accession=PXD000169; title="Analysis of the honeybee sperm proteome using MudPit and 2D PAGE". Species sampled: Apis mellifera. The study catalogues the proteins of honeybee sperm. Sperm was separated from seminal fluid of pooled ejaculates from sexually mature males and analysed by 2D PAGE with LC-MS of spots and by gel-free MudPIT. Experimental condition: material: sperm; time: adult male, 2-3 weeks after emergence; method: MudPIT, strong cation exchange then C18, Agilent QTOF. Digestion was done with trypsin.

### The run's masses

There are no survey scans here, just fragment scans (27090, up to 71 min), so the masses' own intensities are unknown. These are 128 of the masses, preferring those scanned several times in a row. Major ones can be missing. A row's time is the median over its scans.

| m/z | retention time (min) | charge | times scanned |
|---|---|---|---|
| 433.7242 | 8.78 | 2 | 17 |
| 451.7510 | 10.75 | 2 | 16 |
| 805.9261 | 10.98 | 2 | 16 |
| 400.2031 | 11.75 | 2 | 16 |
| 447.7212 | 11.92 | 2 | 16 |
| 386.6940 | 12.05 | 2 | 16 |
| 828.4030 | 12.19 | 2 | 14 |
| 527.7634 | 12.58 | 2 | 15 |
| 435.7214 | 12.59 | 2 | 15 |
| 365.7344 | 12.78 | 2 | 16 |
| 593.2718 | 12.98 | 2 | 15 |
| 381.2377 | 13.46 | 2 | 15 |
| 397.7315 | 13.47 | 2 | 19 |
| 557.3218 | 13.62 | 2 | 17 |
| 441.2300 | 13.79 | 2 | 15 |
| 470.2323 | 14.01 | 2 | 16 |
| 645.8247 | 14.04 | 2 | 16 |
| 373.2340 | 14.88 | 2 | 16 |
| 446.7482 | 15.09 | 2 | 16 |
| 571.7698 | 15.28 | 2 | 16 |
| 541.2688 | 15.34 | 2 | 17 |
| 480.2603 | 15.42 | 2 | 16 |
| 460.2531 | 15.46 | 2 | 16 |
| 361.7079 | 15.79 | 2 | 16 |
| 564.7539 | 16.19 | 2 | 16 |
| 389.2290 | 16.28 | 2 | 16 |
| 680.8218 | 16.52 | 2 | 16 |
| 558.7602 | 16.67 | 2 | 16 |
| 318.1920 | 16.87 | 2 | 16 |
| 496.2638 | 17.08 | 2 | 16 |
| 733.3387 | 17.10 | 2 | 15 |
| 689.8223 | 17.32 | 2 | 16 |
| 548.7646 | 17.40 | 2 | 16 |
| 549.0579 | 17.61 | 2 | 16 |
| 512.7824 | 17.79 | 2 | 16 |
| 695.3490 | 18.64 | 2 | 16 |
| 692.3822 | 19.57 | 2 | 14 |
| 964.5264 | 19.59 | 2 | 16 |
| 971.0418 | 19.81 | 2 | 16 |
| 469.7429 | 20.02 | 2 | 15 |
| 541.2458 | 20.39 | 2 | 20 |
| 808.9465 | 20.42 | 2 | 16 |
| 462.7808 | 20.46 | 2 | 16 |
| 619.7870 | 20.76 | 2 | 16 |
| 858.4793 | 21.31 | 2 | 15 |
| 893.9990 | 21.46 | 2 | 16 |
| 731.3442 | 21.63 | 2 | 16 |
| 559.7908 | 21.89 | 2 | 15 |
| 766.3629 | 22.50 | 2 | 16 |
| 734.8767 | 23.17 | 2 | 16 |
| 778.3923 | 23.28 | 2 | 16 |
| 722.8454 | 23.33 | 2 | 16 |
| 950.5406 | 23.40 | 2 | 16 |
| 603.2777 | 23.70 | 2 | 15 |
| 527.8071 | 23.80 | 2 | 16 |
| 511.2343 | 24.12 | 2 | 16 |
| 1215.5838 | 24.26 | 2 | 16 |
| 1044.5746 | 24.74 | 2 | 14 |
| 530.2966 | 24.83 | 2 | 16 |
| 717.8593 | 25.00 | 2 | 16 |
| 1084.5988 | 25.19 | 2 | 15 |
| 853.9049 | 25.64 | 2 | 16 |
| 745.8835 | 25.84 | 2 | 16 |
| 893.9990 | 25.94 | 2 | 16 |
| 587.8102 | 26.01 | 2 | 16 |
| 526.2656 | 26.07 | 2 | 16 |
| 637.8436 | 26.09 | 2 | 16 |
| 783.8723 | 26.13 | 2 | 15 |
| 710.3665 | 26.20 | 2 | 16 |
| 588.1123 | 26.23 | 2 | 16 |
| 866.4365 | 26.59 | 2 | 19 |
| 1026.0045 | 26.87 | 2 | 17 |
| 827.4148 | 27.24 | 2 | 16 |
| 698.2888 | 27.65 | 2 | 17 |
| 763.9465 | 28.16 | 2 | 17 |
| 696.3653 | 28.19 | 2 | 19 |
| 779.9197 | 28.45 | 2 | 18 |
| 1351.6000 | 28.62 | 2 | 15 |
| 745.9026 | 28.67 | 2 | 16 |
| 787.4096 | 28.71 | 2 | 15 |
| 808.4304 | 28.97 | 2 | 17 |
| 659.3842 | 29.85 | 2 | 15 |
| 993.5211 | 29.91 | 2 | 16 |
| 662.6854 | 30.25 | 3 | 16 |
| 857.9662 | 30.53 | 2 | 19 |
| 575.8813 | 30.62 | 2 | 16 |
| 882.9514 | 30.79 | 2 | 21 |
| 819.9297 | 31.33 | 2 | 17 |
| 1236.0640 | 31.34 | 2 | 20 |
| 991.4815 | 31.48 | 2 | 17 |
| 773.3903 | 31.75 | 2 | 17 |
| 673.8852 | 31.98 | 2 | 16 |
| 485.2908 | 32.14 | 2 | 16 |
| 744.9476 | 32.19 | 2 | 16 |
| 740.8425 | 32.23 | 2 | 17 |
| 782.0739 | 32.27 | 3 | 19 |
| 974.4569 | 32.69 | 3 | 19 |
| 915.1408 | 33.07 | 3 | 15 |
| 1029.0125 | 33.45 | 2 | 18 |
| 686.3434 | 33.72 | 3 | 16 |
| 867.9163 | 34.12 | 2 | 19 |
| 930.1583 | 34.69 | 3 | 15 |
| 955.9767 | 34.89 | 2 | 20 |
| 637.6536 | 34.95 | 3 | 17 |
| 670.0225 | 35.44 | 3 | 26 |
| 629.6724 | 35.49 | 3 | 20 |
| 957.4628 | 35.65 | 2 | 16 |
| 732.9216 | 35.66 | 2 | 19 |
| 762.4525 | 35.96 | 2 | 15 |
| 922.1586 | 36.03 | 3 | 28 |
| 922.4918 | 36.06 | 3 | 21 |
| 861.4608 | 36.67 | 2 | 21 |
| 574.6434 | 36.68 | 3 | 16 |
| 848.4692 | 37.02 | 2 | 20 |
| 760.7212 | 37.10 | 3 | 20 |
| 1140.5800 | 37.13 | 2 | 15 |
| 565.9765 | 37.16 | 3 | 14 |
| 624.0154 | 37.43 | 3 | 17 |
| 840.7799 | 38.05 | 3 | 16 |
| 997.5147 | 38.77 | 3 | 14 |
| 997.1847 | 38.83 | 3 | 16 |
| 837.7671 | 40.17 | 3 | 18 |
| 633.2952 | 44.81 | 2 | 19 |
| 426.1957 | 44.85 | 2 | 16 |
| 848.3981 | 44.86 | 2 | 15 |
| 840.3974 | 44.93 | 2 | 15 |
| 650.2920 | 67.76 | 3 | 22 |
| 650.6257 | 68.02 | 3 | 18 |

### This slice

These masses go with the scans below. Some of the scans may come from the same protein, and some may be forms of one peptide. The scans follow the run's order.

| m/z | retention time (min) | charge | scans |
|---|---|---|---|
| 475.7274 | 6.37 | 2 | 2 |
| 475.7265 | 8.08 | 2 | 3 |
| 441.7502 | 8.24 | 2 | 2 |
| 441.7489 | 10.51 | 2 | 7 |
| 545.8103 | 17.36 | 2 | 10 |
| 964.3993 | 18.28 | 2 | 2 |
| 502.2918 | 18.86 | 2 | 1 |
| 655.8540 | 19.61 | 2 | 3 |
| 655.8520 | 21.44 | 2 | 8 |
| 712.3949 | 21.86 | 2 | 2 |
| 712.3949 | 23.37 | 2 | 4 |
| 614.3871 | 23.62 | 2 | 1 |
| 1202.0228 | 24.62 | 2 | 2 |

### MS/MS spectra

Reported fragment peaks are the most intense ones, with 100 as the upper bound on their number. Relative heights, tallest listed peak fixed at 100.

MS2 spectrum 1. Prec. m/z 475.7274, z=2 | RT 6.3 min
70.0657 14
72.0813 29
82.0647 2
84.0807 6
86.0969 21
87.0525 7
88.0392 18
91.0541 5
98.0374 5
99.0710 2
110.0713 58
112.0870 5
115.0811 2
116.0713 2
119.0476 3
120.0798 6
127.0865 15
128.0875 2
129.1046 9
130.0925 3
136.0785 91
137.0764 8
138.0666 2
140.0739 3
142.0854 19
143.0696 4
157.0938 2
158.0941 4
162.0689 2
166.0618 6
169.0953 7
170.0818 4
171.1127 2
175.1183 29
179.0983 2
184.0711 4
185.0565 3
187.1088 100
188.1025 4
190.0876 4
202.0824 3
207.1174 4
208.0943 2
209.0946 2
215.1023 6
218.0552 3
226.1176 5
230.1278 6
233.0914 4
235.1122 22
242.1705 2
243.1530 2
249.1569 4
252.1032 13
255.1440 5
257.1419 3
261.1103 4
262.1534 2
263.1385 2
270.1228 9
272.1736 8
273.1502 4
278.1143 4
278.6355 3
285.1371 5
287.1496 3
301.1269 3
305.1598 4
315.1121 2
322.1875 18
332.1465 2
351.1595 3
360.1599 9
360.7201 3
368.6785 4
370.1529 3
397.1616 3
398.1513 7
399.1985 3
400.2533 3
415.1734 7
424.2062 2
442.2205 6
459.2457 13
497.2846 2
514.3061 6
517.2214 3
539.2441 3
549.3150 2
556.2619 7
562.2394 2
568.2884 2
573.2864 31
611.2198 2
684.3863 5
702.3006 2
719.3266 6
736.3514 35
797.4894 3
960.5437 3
Match: DVYNHFR (confidence 99%)
Protein: Multiple inositol polyphosphate phosphatase 1 (LOC724619, A0A7M7MSW0)
Explained peaks:
mz,ion
175.1183,y(1)
322.1875,y(2)
459.2457,y(3)
573.2864,y(4)
287.1496,y(4)^2
736.3514,y(5)
368.6785,y(5)^2
215.1023,b(2)
158.0941,y(1)-NH3
305.1598,y(2)-NH3
442.2205,y(3)-NH3
556.2619,y(4)-NH3
278.6355,y(4)-NH3^2
719.3266,y(5)-NH3
360.1599,b(3)-H2O
88.0392,a(1)
187.1088,a(2)
257.1419,int. HF-CO
263.1385,int. VY
278.1143,int. YN
285.1371,int. HF
415.1734,int. YNH
562.2394,int. YNHF
72.0813,imm V
87.0525,imm N
110.0713,imm H
112.0870,imm R-NH3
120.0798,imm F
136.0785,imm Y

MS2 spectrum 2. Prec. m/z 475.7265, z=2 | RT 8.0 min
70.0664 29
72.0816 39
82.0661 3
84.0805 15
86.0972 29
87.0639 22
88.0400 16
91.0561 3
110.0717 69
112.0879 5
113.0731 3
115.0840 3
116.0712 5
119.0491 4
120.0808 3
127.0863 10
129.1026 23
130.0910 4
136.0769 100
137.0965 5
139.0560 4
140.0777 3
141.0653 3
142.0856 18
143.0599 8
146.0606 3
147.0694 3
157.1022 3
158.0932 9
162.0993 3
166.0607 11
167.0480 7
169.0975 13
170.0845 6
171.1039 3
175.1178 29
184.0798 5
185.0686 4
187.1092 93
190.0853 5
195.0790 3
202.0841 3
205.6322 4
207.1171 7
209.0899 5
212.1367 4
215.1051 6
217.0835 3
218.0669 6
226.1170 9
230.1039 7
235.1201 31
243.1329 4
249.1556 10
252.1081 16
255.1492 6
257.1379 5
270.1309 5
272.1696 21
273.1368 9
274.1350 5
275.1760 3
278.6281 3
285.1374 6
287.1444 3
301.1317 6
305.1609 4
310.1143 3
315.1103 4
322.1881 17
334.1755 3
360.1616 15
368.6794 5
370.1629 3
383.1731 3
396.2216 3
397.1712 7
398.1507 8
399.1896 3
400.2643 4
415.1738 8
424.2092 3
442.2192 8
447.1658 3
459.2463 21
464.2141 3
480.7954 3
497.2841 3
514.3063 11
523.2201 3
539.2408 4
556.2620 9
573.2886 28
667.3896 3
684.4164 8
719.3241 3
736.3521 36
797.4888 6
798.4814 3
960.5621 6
The same precursor as scan 1, but 2 min later. Recurring here: scan 1's b(2), y(1), y(2), y(3), y(4), y(4)^2, y(5) and y(5)^2.
Match: DVYNHFR (confidence 99%)
Protein: Multiple inositol polyphosphate phosphatase 1 (LOC724619, A0A7M7MSW0)
Explained peaks:
mz,ion
175.1178,y(1)
322.1881,y(2)
459.2463,y(3)
573.2886,y(4)
287.1444,y(4)^2
736.3521,y(5)
368.6794,y(5)^2
215.1051,b(2)
158.0932,y(1)-NH3
305.1609,y(2)-NH3
442.2192,y(3)-NH3
556.2620,y(4)-NH3
719.3241,y(5)-NH3
88.0400,a(1)
187.1092,a(2)
252.1081,int. NH
257.1379,int. HF-CO
285.1374,int. HF
415.1738,int. YNH
72.0816,imm V
110.0717,imm H
112.0879,imm R-NH3
120.0808,imm F
136.0769,imm Y

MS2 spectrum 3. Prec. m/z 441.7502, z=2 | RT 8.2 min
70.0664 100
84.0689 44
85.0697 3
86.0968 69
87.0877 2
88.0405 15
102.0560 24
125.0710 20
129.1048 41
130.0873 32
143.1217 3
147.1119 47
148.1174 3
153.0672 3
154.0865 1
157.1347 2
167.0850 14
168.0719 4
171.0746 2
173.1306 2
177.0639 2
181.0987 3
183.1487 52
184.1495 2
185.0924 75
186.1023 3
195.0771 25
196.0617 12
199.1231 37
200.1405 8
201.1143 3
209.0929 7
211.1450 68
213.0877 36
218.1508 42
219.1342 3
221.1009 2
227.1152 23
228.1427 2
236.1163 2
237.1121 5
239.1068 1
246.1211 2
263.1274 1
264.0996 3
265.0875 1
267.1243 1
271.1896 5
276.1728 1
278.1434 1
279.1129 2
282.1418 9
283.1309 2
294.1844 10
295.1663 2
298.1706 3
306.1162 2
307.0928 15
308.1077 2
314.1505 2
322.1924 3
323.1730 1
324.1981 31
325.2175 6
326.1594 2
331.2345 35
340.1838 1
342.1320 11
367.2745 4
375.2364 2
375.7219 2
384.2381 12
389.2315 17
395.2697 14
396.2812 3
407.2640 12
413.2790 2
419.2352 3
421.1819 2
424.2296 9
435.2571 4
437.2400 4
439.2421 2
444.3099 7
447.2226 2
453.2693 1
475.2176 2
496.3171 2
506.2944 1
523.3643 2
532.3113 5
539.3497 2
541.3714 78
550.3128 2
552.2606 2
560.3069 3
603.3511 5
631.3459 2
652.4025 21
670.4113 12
Match: DPEPLLAK (confidence 99%)
Protein: Multiple inositol polyphosphate phosphatase 1 (LOC724619, A0A7M7MSW0)
Explained peaks:
mz,ion
147.1119,y(1)
218.1508,y(2)
331.2345,y(3)
541.3714,y(5)
271.1896,y(5)^2
670.4113,y(6)
384.2381,y(7)^2
213.0877,b(2)
342.1320,b(3)
552.2606,b(5)
129.1048,y(1)-H2O
130.0873,y(1)-NH3
200.1405,y(2)-H2O
652.4025,y(6)-H2O
375.2364,y(7)-H2O^2
375.7219,y(7)-NH3^2
195.0771,b(2)-H2O
88.0405,a(1)
185.0924,a(2)
183.1487,int. PL-CO
211.1450,int. PL
340.1838,int. EPL
395.2697,int. PLLA
437.2400,int. PEPL
453.2693,int. EPLL
70.0664,imm P
86.0968,imm L/I
102.0560,imm E
148.1174,y(1) M+1
184.1495,int. PL-CO M+1

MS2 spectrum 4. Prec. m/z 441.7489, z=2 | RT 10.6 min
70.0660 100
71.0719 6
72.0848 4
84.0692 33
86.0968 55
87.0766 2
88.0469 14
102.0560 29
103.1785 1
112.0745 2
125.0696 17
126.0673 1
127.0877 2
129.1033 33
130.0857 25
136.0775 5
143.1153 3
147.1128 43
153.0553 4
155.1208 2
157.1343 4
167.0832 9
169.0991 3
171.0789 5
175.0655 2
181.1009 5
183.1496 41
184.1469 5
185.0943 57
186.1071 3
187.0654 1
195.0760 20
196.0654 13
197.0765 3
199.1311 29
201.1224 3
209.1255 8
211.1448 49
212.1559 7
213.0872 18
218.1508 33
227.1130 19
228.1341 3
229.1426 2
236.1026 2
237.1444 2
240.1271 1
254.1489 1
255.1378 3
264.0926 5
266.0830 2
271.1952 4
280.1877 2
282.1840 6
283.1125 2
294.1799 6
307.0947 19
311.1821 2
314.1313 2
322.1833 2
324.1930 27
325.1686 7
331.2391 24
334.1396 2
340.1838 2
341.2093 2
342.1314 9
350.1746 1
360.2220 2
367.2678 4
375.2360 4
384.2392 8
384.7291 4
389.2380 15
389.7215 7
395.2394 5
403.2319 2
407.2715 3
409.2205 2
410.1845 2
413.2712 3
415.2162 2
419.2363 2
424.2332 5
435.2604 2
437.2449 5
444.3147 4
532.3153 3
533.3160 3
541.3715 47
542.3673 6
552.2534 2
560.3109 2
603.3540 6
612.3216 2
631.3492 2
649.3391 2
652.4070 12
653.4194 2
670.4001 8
Same precursor as scan 3, but 2 min later. Recurring here: scan 3's b(5), y(1), y(2), y(3), y(5), y(5)^2, y(6) and y(7)^2.
Match: DPEPLLAK (confidence 99%)
Protein: Multiple inositol polyphosphate phosphatase 1 (LOC724619, A0A7M7MSW0)
Explained peaks:
mz,ion
147.1128,y(1)
218.1508,y(2)
331.2391,y(3)
444.3147,y(4)
541.3715,y(5)
271.1952,y(5)^2
670.4001,y(6)
384.2392,y(7)^2
213.0872,b(2)
342.1314,b(3)
552.2534,b(5)
129.1033,y(1)-H2O
130.0857,y(1)-NH3
201.1224,y(2)-NH3
652.4070,y(6)-H2O
375.2360,y(7)-H2O^2
195.0760,b(2)-H2O
185.0943,a(2)
314.1313,a(3)
183.1496,int. PL-CO
211.1448,int. PL
340.1838,int. EPL
437.2449,int. PEPL
70.0660,imm P
86.0968,imm L/I
102.0560,imm E
542.3673,y(5) M+1
653.4194,y(6)-H2O M+1

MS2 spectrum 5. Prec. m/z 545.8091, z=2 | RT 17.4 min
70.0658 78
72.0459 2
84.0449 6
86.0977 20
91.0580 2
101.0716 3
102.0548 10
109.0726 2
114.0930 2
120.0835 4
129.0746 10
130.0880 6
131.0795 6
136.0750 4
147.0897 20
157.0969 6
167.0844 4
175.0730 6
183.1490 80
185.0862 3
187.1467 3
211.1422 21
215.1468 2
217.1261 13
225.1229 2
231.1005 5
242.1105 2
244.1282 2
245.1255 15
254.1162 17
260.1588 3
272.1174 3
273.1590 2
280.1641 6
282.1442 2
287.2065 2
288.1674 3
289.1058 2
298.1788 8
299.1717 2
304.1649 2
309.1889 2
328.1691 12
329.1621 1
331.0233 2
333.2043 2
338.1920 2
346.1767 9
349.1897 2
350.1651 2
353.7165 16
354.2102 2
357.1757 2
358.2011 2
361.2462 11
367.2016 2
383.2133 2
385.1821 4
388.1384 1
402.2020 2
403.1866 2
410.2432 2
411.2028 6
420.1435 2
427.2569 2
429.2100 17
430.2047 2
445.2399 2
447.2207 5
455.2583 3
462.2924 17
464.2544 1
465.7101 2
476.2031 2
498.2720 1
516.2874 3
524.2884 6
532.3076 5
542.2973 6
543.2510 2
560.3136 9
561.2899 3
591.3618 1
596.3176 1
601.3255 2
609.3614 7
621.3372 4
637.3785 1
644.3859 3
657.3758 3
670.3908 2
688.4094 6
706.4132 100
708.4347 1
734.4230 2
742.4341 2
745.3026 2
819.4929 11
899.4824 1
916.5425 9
Match: SSPLPFTTIK (confidence 99%)
Protein: Multiple inositol polyphosphate phosphatase 1 (LOC724619, A0A7M7MSW0)
Explained peaks:
mz,ion
361.2462,y(3)
462.2924,y(4)
609.3614,y(5)
706.4132,y(6)
353.7165,y(6)^2
819.4929,y(7)
410.2432,y(7)^2
916.5425,y(8)
175.0730,b(2)
272.1174,b(3)
130.0880,y(1)-NH3
591.3618,y(5)-H2O
688.4094,y(6)-H2O
254.1162,b(3)-H2O
367.2016,b(4)-H2O
464.2544,b(5)-H2O
244.1282,a(3)
183.1490,int. PL-CO
211.1422,int. PL
245.1255,int. PF
280.1641,int. SPL-H2O
298.1788,int. SPL
328.1691,int. PFT-H2O
346.1767,int. PFT
350.1651,int. FTT
447.2207,int. PFTT
455.2583,int. PLPF
560.3136,int. PFTTI
70.0658,imm P
86.0977,imm L/I
120.0835,imm F

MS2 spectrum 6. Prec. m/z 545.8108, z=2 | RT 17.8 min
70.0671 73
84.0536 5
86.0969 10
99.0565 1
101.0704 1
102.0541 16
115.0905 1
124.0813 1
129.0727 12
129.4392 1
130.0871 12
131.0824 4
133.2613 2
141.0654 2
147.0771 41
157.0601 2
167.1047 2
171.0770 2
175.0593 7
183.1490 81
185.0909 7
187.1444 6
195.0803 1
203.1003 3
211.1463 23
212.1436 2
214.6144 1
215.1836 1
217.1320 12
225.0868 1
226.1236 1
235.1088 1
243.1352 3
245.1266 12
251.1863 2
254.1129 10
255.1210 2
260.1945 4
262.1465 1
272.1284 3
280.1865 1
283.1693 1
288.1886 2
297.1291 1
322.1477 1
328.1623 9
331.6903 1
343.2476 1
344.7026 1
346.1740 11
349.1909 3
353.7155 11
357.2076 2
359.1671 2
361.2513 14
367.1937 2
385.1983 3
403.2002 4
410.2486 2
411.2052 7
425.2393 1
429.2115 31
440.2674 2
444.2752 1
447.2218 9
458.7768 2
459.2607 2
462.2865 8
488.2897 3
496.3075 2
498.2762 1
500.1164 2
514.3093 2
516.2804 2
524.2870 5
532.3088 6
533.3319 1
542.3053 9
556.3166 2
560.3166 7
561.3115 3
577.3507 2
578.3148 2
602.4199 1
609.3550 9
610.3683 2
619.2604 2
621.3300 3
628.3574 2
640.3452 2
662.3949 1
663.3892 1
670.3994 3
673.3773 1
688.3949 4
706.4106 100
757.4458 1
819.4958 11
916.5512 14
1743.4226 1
Same precursor as scan 5 and at about the same time. Shared peaks include that scan's y(3), y(4), y(5), y(6), y(6)^2, y(7), y(7)^2 and y(8).
Match: SSPLPFTTIK (confidence 99%)
Protein: Multiple inositol polyphosphate phosphatase 1 (LOC724619, A0A7M7MSW0)
Explained peaks:
mz,ion
260.1945,y(2)
361.2513,y(3)
462.2865,y(4)
609.3550,y(5)
706.4106,y(6)
353.7155,y(6)^2
819.4958,y(7)
410.2486,y(7)^2
916.5512,y(8)
458.7768,y(8)^2
272.1284,b(3)
385.1983,b(4)
130.0871,y(1)-NH3
444.2752,y(4)-H2O
688.3949,y(6)-H2O
344.7026,y(6)-H2O^2
157.0601,b(2)-H2O
254.1129,b(3)-H2O
367.1937,b(4)-H2O
147.0771,a(2)
357.2076,a(4)
183.1490,int. PL-CO
185.0909,int. SP
203.1003,int. TT
211.1463,int. PL
217.1320,int. PF-CO
245.1266,int. PF
328.1623,int. PFT-H2O
346.1740,int. PFT
447.2218,int. PFTT
459.2607,int. LPFT
556.3166,int. PLPFT
70.0671,imm P
86.0969,imm L/I
255.1210,b(3)-H2O M+1
610.3683,y(5) M+1

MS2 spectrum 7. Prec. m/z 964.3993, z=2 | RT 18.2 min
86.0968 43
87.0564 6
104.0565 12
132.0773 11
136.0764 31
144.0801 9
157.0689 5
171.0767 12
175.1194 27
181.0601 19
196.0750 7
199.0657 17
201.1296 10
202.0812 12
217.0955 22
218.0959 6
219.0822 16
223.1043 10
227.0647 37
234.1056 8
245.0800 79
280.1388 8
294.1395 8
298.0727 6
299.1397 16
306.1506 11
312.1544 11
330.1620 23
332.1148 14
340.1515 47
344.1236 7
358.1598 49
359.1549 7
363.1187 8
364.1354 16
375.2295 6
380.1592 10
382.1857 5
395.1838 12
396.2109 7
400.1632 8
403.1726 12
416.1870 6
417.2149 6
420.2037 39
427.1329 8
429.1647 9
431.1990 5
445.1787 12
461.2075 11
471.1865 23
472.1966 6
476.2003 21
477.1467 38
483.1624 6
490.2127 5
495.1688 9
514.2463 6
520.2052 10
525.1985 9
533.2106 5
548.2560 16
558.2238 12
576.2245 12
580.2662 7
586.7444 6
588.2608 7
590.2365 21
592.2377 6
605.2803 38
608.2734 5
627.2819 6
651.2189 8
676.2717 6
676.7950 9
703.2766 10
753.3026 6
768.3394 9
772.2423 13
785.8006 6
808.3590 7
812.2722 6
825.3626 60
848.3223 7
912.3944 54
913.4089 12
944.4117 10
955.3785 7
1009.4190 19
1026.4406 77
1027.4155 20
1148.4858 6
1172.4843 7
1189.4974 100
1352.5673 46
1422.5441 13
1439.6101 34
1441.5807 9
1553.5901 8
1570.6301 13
Match: EDLMSYYNSGYGQNMR (confidence 99%)
Protein: Multiple inositol polyphosphate phosphatase 1 (LOC724619, A0A7M7MSW0)
Explained peaks:
mz,ion
175.1194,y(1)
306.1506,y(2)
420.2037,y(3)
548.2560,y(4)
605.2803,y(5)
768.3394,y(6)
825.3626,y(7)
912.3944,y(8)
1026.4406,y(9)
1189.4974,y(10)
1352.5673,y(11)
676.7950,y(11)^2
1439.6101,y(12)
1570.6301,y(13)
785.8006,y(13)^2
245.0800,b(2)
358.1598,b(3)
576.2245,b(5)
403.1726,y(3)-NH3
588.2608,y(5)-NH3
808.3590,y(7)-NH3
1009.4190,y(9)-NH3
1172.4843,y(10)-NH3
586.7444,y(10)-NH3^2
1422.5441,y(12)-NH3
1553.5901,y(13)-NH3
227.0647,b(2)-H2O
340.1515,b(3)-H2O
471.1865,b(4)-H2O
558.2238,b(5)-H2O
330.1620,a(3)
955.3785,p-H2O^2
202.0812,int. NS
219.0822,int. MS
86.0968,imm L/I
87.0564,imm N
136.0764,imm Y
472.1966,b(4)-H2O M+1
913.4089,y(8) M+1

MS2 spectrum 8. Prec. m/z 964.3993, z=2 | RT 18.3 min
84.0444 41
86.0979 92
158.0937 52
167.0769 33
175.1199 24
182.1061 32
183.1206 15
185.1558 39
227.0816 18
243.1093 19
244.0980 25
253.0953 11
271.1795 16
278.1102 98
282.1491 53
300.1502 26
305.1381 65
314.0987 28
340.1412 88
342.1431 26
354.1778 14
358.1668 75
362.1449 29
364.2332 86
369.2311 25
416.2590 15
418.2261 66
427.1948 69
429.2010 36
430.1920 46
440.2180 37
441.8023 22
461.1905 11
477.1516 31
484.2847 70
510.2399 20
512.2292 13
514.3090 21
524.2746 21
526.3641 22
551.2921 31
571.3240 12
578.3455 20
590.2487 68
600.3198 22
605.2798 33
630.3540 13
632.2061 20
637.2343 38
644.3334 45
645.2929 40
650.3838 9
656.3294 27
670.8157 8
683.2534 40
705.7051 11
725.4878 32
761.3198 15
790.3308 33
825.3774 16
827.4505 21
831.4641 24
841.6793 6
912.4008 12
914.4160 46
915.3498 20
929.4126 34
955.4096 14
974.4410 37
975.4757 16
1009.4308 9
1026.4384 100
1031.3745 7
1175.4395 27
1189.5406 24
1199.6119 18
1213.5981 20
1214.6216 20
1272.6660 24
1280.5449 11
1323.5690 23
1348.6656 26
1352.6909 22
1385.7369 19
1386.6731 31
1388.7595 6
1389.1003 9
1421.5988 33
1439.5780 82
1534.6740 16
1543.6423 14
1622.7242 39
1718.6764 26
The same precursor as scan 7 and at about the same time. The peaks in common include scan 7's b(3), y(1), y(5), y(7), y(8) and y(9).
Match: EDLMSYYNSGYGQNMR (confidence 99%)
Protein: Multiple inositol polyphosphate phosphatase 1 (LOC724619, A0A7M7MSW0)
Explained peaks:
mz,ion
175.1199,y(1)
605.2798,y(5)
825.3774,y(7)
912.4008,y(8)
1026.4384,y(9)
1189.5406,y(10)
1439.5780,y(12)
358.1668,b(3)
1323.5690,b(11)
158.0937,y(1)-NH3
1009.4308,y(9)-NH3
1421.5988,y(12)-H2O
340.1412,b(3)-H2O
955.4096,p-H2O^2
278.1102,int. GYG
84.0444,imm E-H2O
86.0979,imm L/I

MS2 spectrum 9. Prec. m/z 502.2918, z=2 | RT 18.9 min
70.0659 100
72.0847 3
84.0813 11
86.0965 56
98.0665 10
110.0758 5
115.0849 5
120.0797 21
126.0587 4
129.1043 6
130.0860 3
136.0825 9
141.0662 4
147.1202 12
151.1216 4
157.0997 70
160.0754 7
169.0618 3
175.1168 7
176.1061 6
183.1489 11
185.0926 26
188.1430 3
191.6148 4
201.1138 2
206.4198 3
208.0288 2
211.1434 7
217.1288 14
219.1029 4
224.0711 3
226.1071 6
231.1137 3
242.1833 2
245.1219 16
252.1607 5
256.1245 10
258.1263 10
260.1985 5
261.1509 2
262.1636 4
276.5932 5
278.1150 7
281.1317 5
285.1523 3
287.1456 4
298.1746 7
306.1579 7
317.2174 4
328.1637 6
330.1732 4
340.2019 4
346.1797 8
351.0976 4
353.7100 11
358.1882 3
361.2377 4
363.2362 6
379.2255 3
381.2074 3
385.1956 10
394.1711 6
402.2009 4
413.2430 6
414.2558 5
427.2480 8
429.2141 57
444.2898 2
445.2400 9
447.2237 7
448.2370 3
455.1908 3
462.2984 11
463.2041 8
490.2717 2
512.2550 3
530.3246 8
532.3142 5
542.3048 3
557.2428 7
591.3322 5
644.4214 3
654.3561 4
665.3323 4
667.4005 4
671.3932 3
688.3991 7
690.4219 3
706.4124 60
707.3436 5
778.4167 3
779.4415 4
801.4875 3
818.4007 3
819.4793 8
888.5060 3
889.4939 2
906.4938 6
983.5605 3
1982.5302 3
Compared with scan 5, this peptide measures about 87.03 Da lighter. Shared peaks include that scan's y(3), y(4), y(6), y(6)^2 and y(7).
Match: SPLPFTTIK (confidence 99%)
Protein: Multiple inositol polyphosphate phosphatase 1 (LOC724619, A0A7M7MSW0)
Explained peaks:
mz,ion
260.1985,y(2)
361.2377,y(3)
462.2984,y(4)
706.4124,y(6)
353.7100,y(6)^2
819.4793,y(7)
185.0926,b(2)
298.1746,b(3)
542.3048,b(5)
129.1043,y(1)-H2O
130.0860,y(1)-NH3
242.1833,y(2)-H2O
444.2898,y(4)-H2O
591.3322,y(5)-H2O
688.3991,y(6)-H2O
801.4875,y(7)-H2O
157.0997,a(2)
183.1489,int. PL-CO
211.1434,int. PL
328.1637,int. PFT-H2O
346.1797,int. PFT
447.2237,int. PFTT
70.0659,imm P
84.0813,imm K-NH3
86.0965,imm L/I
120.0797,imm F

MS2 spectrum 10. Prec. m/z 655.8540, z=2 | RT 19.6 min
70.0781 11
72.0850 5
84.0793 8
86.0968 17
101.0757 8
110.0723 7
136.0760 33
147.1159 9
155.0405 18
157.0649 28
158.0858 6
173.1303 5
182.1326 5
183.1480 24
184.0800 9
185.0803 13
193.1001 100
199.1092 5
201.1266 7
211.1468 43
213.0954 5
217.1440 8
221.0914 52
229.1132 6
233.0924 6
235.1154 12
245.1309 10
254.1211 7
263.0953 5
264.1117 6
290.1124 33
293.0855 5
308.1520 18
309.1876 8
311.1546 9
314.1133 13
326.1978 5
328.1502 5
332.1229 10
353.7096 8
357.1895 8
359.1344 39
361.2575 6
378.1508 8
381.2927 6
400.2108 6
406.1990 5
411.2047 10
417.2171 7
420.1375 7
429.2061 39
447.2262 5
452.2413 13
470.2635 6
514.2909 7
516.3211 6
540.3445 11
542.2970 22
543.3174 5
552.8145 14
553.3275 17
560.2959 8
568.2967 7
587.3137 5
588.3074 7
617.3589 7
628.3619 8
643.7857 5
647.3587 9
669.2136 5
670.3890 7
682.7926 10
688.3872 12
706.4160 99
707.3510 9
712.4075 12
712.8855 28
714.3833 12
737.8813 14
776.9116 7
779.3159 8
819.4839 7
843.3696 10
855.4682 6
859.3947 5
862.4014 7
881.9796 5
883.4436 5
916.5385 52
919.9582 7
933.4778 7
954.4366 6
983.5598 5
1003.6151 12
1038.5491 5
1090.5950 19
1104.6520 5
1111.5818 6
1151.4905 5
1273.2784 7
Against scan 6, this peptide measures about 220.09 Da heavier. The peaks in common include that scan's y(3), y(6), y(6)^2, y(7) and y(8).
Match: GYSSPLPFTTIK (confidence 99%)
Protein: Multiple inositol polyphosphate phosphatase 1 (LOC724619, A0A7M7MSW0)
Explained peaks:
mz,ion
147.1159,y(1)
361.2575,y(3)
706.4160,y(6)
353.7096,y(6)^2
819.4839,y(7)
916.5385,y(8)
1003.6151,y(9)
1090.5950,y(10)
221.0914,b(2)
688.3872,y(6)-H2O
290.1124,b(3)-H2O
193.1001,a(2)
647.3587,p-NH3^2
447.2262,int. PFTT
84.0793,imm K-NH3
86.0968,imm L/I
136.0760,imm Y

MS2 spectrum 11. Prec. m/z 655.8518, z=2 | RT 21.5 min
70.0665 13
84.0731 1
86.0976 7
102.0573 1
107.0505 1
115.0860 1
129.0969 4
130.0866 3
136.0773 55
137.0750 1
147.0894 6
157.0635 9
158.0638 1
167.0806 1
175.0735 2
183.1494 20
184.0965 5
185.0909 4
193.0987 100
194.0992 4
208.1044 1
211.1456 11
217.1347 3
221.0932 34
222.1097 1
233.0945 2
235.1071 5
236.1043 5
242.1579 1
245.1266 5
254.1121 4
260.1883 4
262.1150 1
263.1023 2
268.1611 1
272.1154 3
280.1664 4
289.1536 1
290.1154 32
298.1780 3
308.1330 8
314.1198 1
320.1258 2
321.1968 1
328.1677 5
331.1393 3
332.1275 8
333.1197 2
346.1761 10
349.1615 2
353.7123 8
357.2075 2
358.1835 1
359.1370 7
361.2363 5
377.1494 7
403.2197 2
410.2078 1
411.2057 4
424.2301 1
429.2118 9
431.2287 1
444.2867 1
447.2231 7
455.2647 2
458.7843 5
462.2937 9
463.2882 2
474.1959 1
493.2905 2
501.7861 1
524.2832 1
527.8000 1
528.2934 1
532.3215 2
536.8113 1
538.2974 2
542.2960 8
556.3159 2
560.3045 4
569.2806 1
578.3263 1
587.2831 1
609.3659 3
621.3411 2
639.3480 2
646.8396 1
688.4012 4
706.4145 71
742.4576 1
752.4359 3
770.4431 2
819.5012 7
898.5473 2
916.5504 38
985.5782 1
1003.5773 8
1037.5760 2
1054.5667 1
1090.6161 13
Same precursor as scan 10, but 2 min later. Recurring here: that scan's b(2), y(6), y(6)^2, y(7), y(8) and y(10).
Match: GYSSPLPFTTIK (confidence 99%)
Protein: Multiple inositol polyphosphate phosphatase 1 (LOC724619, A0A7M7MSW0)
Explained peaks:
mz,ion
462.2937,y(4)
609.3659,y(5)
706.4145,y(6)
353.7123,y(6)^2
819.5012,y(7)
916.5504,y(8)
458.7843,y(8)^2
1003.5773,y(9)
1090.6161,y(10)
221.0932,b(2)
130.0866,y(1)-NH3
444.2867,y(4)-H2O
688.4012,y(6)-H2O
898.5473,y(8)-H2O
985.5782,y(9)-H2O
493.2905,y(9)-H2O^2
536.8113,y(10)-H2O^2
290.1154,b(3)-H2O
377.1494,b(4)-H2O
474.1959,b(5)-H2O
587.2831,b(6)-H2O
193.0987,a(2)
646.8396,p-H2O^2
157.0635,int. SS-H2O
167.0806,int. SP-H2O
175.0735,int. SS
183.1494,int. PL-CO
185.0909,int. SP
211.1456,int. PL
217.1347,int. PF-CO
245.1266,int. PF
280.1664,int. SPL-H2O
298.1780,int. SPL
328.1677,int. PFT-H2O
346.1761,int. PFT
447.2231,int. PFTT
455.2647,int. PLPF
556.3159,int. PLPFT
560.3045,int. PFTTI
70.0665,imm P
86.0976,imm L/I
136.0773,imm Y
158.0638,int. SS-H2O M+1
194.0992,a(2) M+1

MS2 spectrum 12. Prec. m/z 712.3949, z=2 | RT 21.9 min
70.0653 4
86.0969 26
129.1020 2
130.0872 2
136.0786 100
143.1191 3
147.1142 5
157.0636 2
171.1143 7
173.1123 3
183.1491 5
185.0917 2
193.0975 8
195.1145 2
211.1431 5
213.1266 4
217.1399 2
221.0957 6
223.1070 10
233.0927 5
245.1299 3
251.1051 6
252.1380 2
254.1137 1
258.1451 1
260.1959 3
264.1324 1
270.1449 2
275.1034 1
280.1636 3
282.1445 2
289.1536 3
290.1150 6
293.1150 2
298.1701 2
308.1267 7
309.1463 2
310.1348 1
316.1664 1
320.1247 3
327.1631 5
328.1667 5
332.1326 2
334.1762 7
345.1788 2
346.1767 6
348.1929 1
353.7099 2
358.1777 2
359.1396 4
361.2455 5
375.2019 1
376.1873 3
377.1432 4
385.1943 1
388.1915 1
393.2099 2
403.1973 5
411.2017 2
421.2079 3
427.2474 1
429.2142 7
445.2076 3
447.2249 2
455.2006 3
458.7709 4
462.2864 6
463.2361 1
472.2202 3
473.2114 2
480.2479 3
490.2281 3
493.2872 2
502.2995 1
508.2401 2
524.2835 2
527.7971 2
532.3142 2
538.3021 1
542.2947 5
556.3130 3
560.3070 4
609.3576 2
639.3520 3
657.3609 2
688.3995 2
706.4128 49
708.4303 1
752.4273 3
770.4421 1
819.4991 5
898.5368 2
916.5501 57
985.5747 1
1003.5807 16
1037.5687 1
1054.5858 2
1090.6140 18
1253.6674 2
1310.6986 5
Relative to scan 10, this peptide measures about 113.08 Da heavier. Recurring here: scan 10's y(1), y(6), y(6)^2, y(7), y(8) and y(10). Shifted by that mass: that scan's b(2) to 334.1762 (b(3) here).
Match: LGYSSPLPFTTIK (confidence 99%)
Protein: Multiple inositol polyphosphate phosphatase 1 (LOC724619, A0A7M7MSW0)
Explained peaks:
mz,ion
147.1142,y(1)
260.1959,y(2)
361.2455,y(3)
462.2864,y(4)
609.3576,y(5)
706.4128,y(6)
353.7099,y(6)^2
819.4991,y(7)
916.5501,y(8)
458.7709,y(8)^2
1003.5807,y(9)
502.2995,y(9)^2
1090.6140,y(10)
1253.6674,y(11)
1310.6986,y(12)
171.1143,b(2)
334.1762,b(3)
421.2079,b(4)
508.2401,b(5)
129.1020,y(1)-H2O
130.0872,y(1)-NH3
688.3995,y(6)-H2O
898.5368,y(8)-H2O
985.5747,y(9)-H2O
493.2872,y(9)-H2O^2
316.1664,b(3)-H2O
403.1973,b(4)-H2O
490.2281,b(5)-H2O
143.1191,a(2)
393.2099,a(4)
480.2479,a(5)
183.1491,int. PL-CO
185.0917,int. SP
193.0975,int. GY-CO
211.1431,int. PL
221.0957,int. GY
223.1070,int. YS-CO
233.0927,int. YS-H2O
245.1299,int. PF
251.1051,int. YS
290.1150,int. GYS-H2O
308.1267,int. GYS
328.1667,int. PFT-H2O
346.1767,int. PFT
447.2249,int. PFTT
556.3130,int. PLPFT
560.3070,int. PFTTI
657.3609,int. PLPFTT
70.0653,imm P
86.0969,imm L/I
136.0786,imm Y

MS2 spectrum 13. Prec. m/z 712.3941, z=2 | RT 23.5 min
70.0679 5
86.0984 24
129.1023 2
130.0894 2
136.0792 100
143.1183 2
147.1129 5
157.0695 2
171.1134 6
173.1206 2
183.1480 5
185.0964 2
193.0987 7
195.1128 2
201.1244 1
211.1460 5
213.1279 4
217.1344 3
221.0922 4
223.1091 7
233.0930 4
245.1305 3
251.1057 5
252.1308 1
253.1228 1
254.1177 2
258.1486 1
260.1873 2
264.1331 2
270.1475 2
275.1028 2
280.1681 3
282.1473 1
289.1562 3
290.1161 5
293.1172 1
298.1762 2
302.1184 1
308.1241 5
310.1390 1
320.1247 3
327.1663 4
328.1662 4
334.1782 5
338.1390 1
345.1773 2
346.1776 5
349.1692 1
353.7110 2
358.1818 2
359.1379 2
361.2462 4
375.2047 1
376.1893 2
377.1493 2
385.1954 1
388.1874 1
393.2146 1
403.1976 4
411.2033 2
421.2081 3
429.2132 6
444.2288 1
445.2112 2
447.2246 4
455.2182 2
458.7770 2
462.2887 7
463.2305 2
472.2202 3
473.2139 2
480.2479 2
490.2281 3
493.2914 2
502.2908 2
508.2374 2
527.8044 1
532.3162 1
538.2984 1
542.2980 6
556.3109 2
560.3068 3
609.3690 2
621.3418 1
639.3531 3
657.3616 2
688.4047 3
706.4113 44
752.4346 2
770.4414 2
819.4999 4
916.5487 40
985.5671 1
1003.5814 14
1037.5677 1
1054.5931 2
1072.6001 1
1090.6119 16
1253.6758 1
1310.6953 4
Same precursor as scan 12, but 2 min later. The peaks in common include scan 12's y(7), y(8), y(8)^2, y(9), y(9)^2, y(10), y(11) and y(12).
Match: LGYSSPLPFTTIK (confidence 99%)
Protein: Multiple inositol polyphosphate phosphatase 1 (LOC724619, A0A7M7MSW0)
Explained peaks:
mz,ion
147.1129,y(1)
361.2462,y(3)
462.2887,y(4)
609.3690,y(5)
706.4113,y(6)
353.7110,y(6)^2
819.4999,y(7)
916.5487,y(8)
458.7770,y(8)^2
1003.5814,y(9)
502.2908,y(9)^2
1090.6119,y(10)
1253.6758,y(11)
1310.6953,y(12)
171.1134,b(2)
334.1782,b(3)
421.2081,b(4)
508.2374,b(5)
129.1023,y(1)-H2O
130.0894,y(1)-NH3
688.4047,y(6)-H2O
985.5671,y(9)-H2O
493.2914,y(9)-H2O^2
1072.6001,y(10)-H2O
403.1976,b(4)-H2O
490.2281,b(5)-H2O
143.1183,a(2)
393.2146,a(4)
480.2479,a(5)
183.1480,int. PL-CO
193.0987,int. GY-CO
211.1460,int. PL
217.1344,int. PF-CO
221.0922,int. GY
223.1091,int. YS-CO
233.0930,int. YS-H2O
245.1305,int. PF
251.1057,int. YS
280.1681,int. SPL-H2O
290.1161,int. GYS-H2O
298.1762,int. SPL
308.1241,int. GYS
320.1247,int. YSS-H2O
328.1662,int. PFT-H2O
338.1390,int. YSS
346.1776,int. PFT
447.2246,int. PFTT
556.3109,int. PLPFT
560.3068,int. PFTTI
657.3616,int. PLPFTT
86.0984,imm L/I

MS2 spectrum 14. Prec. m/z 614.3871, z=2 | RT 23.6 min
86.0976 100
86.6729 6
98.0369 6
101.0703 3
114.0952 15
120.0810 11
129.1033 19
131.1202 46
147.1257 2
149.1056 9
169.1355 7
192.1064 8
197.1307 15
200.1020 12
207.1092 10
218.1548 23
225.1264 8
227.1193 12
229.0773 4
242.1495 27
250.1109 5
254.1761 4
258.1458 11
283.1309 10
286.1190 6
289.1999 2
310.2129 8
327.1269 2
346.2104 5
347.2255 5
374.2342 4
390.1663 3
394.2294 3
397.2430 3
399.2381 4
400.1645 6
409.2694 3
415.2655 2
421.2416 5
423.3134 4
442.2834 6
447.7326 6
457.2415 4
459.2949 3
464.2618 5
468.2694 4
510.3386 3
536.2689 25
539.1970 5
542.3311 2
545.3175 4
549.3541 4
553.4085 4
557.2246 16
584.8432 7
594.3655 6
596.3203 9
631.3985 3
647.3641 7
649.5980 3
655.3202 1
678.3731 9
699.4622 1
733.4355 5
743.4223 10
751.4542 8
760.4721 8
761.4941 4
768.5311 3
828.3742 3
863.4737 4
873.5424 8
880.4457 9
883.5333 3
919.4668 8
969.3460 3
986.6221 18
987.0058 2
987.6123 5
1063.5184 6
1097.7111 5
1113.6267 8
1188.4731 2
Match: IQLLLSTIGAAK (confidence 99%)
Protein: Multiple inositol polyphosphate phosphatase 1 (LOC724619, A0A7M7MSW0)
Explained peaks:
mz,ion
218.1548,y(2)
346.2104,y(4)
459.2949,y(5)
647.3641,y(7)
760.4721,y(8)
873.5424,y(9)
986.6221,y(10)
242.1495,b(2)
129.1033,y(1)-H2O
442.2834,y(5)-NH3
542.3311,y(6)-H2O
743.4223,y(8)-NH3
225.1264,b(2)-NH3
751.4542,b(7)-H2O
200.1020,int. GAA
86.0976,imm L/I
101.0703,imm Q
987.6123,y(10) M+1

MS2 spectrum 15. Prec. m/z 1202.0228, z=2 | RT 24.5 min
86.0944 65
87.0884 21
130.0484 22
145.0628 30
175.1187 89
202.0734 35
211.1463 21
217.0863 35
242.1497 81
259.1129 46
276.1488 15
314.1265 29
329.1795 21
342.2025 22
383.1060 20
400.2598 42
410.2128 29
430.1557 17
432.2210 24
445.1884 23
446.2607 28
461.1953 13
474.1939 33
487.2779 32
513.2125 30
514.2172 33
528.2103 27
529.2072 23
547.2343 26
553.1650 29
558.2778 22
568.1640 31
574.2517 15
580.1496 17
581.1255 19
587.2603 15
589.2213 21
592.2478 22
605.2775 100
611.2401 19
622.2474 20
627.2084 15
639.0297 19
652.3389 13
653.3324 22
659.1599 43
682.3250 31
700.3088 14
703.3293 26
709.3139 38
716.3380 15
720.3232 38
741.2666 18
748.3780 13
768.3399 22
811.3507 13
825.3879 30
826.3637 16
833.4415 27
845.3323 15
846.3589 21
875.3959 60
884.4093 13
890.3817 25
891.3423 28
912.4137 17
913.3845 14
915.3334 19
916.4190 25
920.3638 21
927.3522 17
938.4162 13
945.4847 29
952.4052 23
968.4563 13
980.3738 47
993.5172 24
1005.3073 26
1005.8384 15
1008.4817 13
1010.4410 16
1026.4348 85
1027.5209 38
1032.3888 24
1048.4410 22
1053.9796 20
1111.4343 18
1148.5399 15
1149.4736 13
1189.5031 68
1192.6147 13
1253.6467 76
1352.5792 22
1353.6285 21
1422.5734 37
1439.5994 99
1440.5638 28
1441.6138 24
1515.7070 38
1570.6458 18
Relative to scan 7, this peptide measures about 475.25 Da heavier. Recurring here: scan 7's y(1), y(6), y(8), y(9), y(10), y(11), y(12) and y(13). Moved by the same mass: that scan's b(2) to 720.3232 (b(6) here).
Match: IQFSEDLMSYYNSGYGQNMR (confidence 99%)
Protein: Multiple inositol polyphosphate phosphatase 1 (LOC724619, A0A7M7MSW0)
Explained peaks:
mz,ion
175.1187,y(1)
768.3399,y(6)
825.3879,y(7)
912.4137,y(8)
1026.4348,y(9)
1189.5031,y(10)
1352.5792,y(11)
1439.5994,y(12)
1570.6458,y(13)
242.1497,b(2)
605.2775,b(5)
720.3232,b(6)
1422.5734,y(12)-NH3
891.3423,y(15)-NH3^2
587.2603,b(5)-H2O
445.1884,int. SEDL
528.2103,int. SYYN
86.0944,imm L/I

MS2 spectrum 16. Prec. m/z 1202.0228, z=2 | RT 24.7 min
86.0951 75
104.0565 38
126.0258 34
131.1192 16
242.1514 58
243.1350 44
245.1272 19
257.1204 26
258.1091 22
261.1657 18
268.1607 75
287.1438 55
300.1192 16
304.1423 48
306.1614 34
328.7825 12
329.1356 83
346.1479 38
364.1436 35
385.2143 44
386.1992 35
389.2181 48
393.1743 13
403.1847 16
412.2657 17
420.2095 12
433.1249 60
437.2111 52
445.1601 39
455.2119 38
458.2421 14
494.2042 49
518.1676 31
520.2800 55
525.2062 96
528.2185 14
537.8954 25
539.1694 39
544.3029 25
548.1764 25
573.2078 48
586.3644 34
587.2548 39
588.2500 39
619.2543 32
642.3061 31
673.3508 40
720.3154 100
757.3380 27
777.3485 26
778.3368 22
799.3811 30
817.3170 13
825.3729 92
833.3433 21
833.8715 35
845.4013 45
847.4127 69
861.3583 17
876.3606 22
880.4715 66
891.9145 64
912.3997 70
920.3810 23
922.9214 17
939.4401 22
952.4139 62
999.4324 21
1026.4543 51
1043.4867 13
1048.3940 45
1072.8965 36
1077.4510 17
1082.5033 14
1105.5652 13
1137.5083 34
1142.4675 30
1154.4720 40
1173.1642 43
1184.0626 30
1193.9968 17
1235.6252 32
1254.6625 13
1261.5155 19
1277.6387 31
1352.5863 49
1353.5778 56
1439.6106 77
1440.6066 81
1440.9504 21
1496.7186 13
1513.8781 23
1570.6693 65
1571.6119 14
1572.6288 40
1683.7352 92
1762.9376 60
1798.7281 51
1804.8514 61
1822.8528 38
The same precursor as scan 15 and at about the same time. Shared peaks include scan 15's b(2), b(6), y(7), y(8), y(9), y(11), y(12) and y(13).
Match: IQFSEDLMSYYNSGYGQNMR (confidence 99%)
Protein: Multiple inositol polyphosphate phosphatase 1 (LOC724619, A0A7M7MSW0)
Explained peaks:
mz,ion
306.1614,y(2)
420.2095,y(3)
825.3729,y(7)
912.3997,y(8)
1026.4543,y(9)
1352.5863,y(11)
1439.6106,y(12)
1570.6693,y(13)
1683.7352,y(14)
242.1514,b(2)
389.2181,b(3)
720.3154,b(6)
1798.7281,b(15)
403.1847,y(3)-NH3
833.3433,y(14)-H2O^2
833.8715,y(14)-NH3^2
999.4324,y(17)-NH3^2
458.2421,b(4)-H2O
588.2500,b(5)-NH3
528.2185,int. SYYN
86.0951,imm L/I
1353.5778,y(11) M+1
1440.6066,y(12) M+1

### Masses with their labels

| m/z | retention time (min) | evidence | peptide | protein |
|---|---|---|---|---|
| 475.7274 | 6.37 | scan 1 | DVYNHFR | Multiple inositol polyphosphate phosphatase 1 (A0A7M7MSW0) |
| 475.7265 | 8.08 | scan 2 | DVYNHFR | Multiple inositol polyphosphate phosphatase 1 (A0A7M7MSW0) |
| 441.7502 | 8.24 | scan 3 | DPEPLLAK | Multiple inositol polyphosphate phosphatase 1 (A0A7M7MSW0) |
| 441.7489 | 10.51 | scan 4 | DPEPLLAK | Multiple inositol polyphosphate phosphatase 1 (A0A7M7MSW0) |
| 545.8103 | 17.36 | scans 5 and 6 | SSPLPFTTIK | Multiple inositol polyphosphate phosphatase 1 (A0A7M7MSW0) |
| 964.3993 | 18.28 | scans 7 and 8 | EDLMSYYNSGYGQNMR | Multiple inositol polyphosphate phosphatase 1 (A0A7M7MSW0) |
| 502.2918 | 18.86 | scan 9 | SPLPFTTIK | Multiple inositol polyphosphate phosphatase 1 (A0A7M7MSW0) |
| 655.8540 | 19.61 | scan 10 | GYSSPLPFTTIK | Multiple inositol polyphosphate phosphatase 1 (A0A7M7MSW0) |
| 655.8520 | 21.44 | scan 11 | GYSSPLPFTTIK | Multiple inositol polyphosphate phosphatase 1 (A0A7M7MSW0) |
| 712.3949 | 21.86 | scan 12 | LGYSSPLPFTTIK | Multiple inositol polyphosphate phosphatase 1 (A0A7M7MSW0) |
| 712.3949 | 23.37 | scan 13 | LGYSSPLPFTTIK | Multiple inositol polyphosphate phosphatase 1 (A0A7M7MSW0) |
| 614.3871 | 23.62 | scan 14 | IQLLLSTIGAAK | Multiple inositol polyphosphate phosphatase 1 (A0A7M7MSW0) |
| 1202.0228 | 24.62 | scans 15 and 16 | IQFSEDLMSYYNSGYGQNMR | Multiple inositol polyphosphate phosphatase 1 (A0A7M7MSW0) |

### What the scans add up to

- Scans 1, 2, 3, 4, 5, 6, 7, 8, 9, 10, 11, 12, 13, 14, 15 and 16: 9 peptides of Multiple inositol polyphosphate phosphatase 1 (LOC724619, A0A7M7MSW0). These scans cover residues 277-289, 319-338, 348-354 and 377-396 of its 473 residues.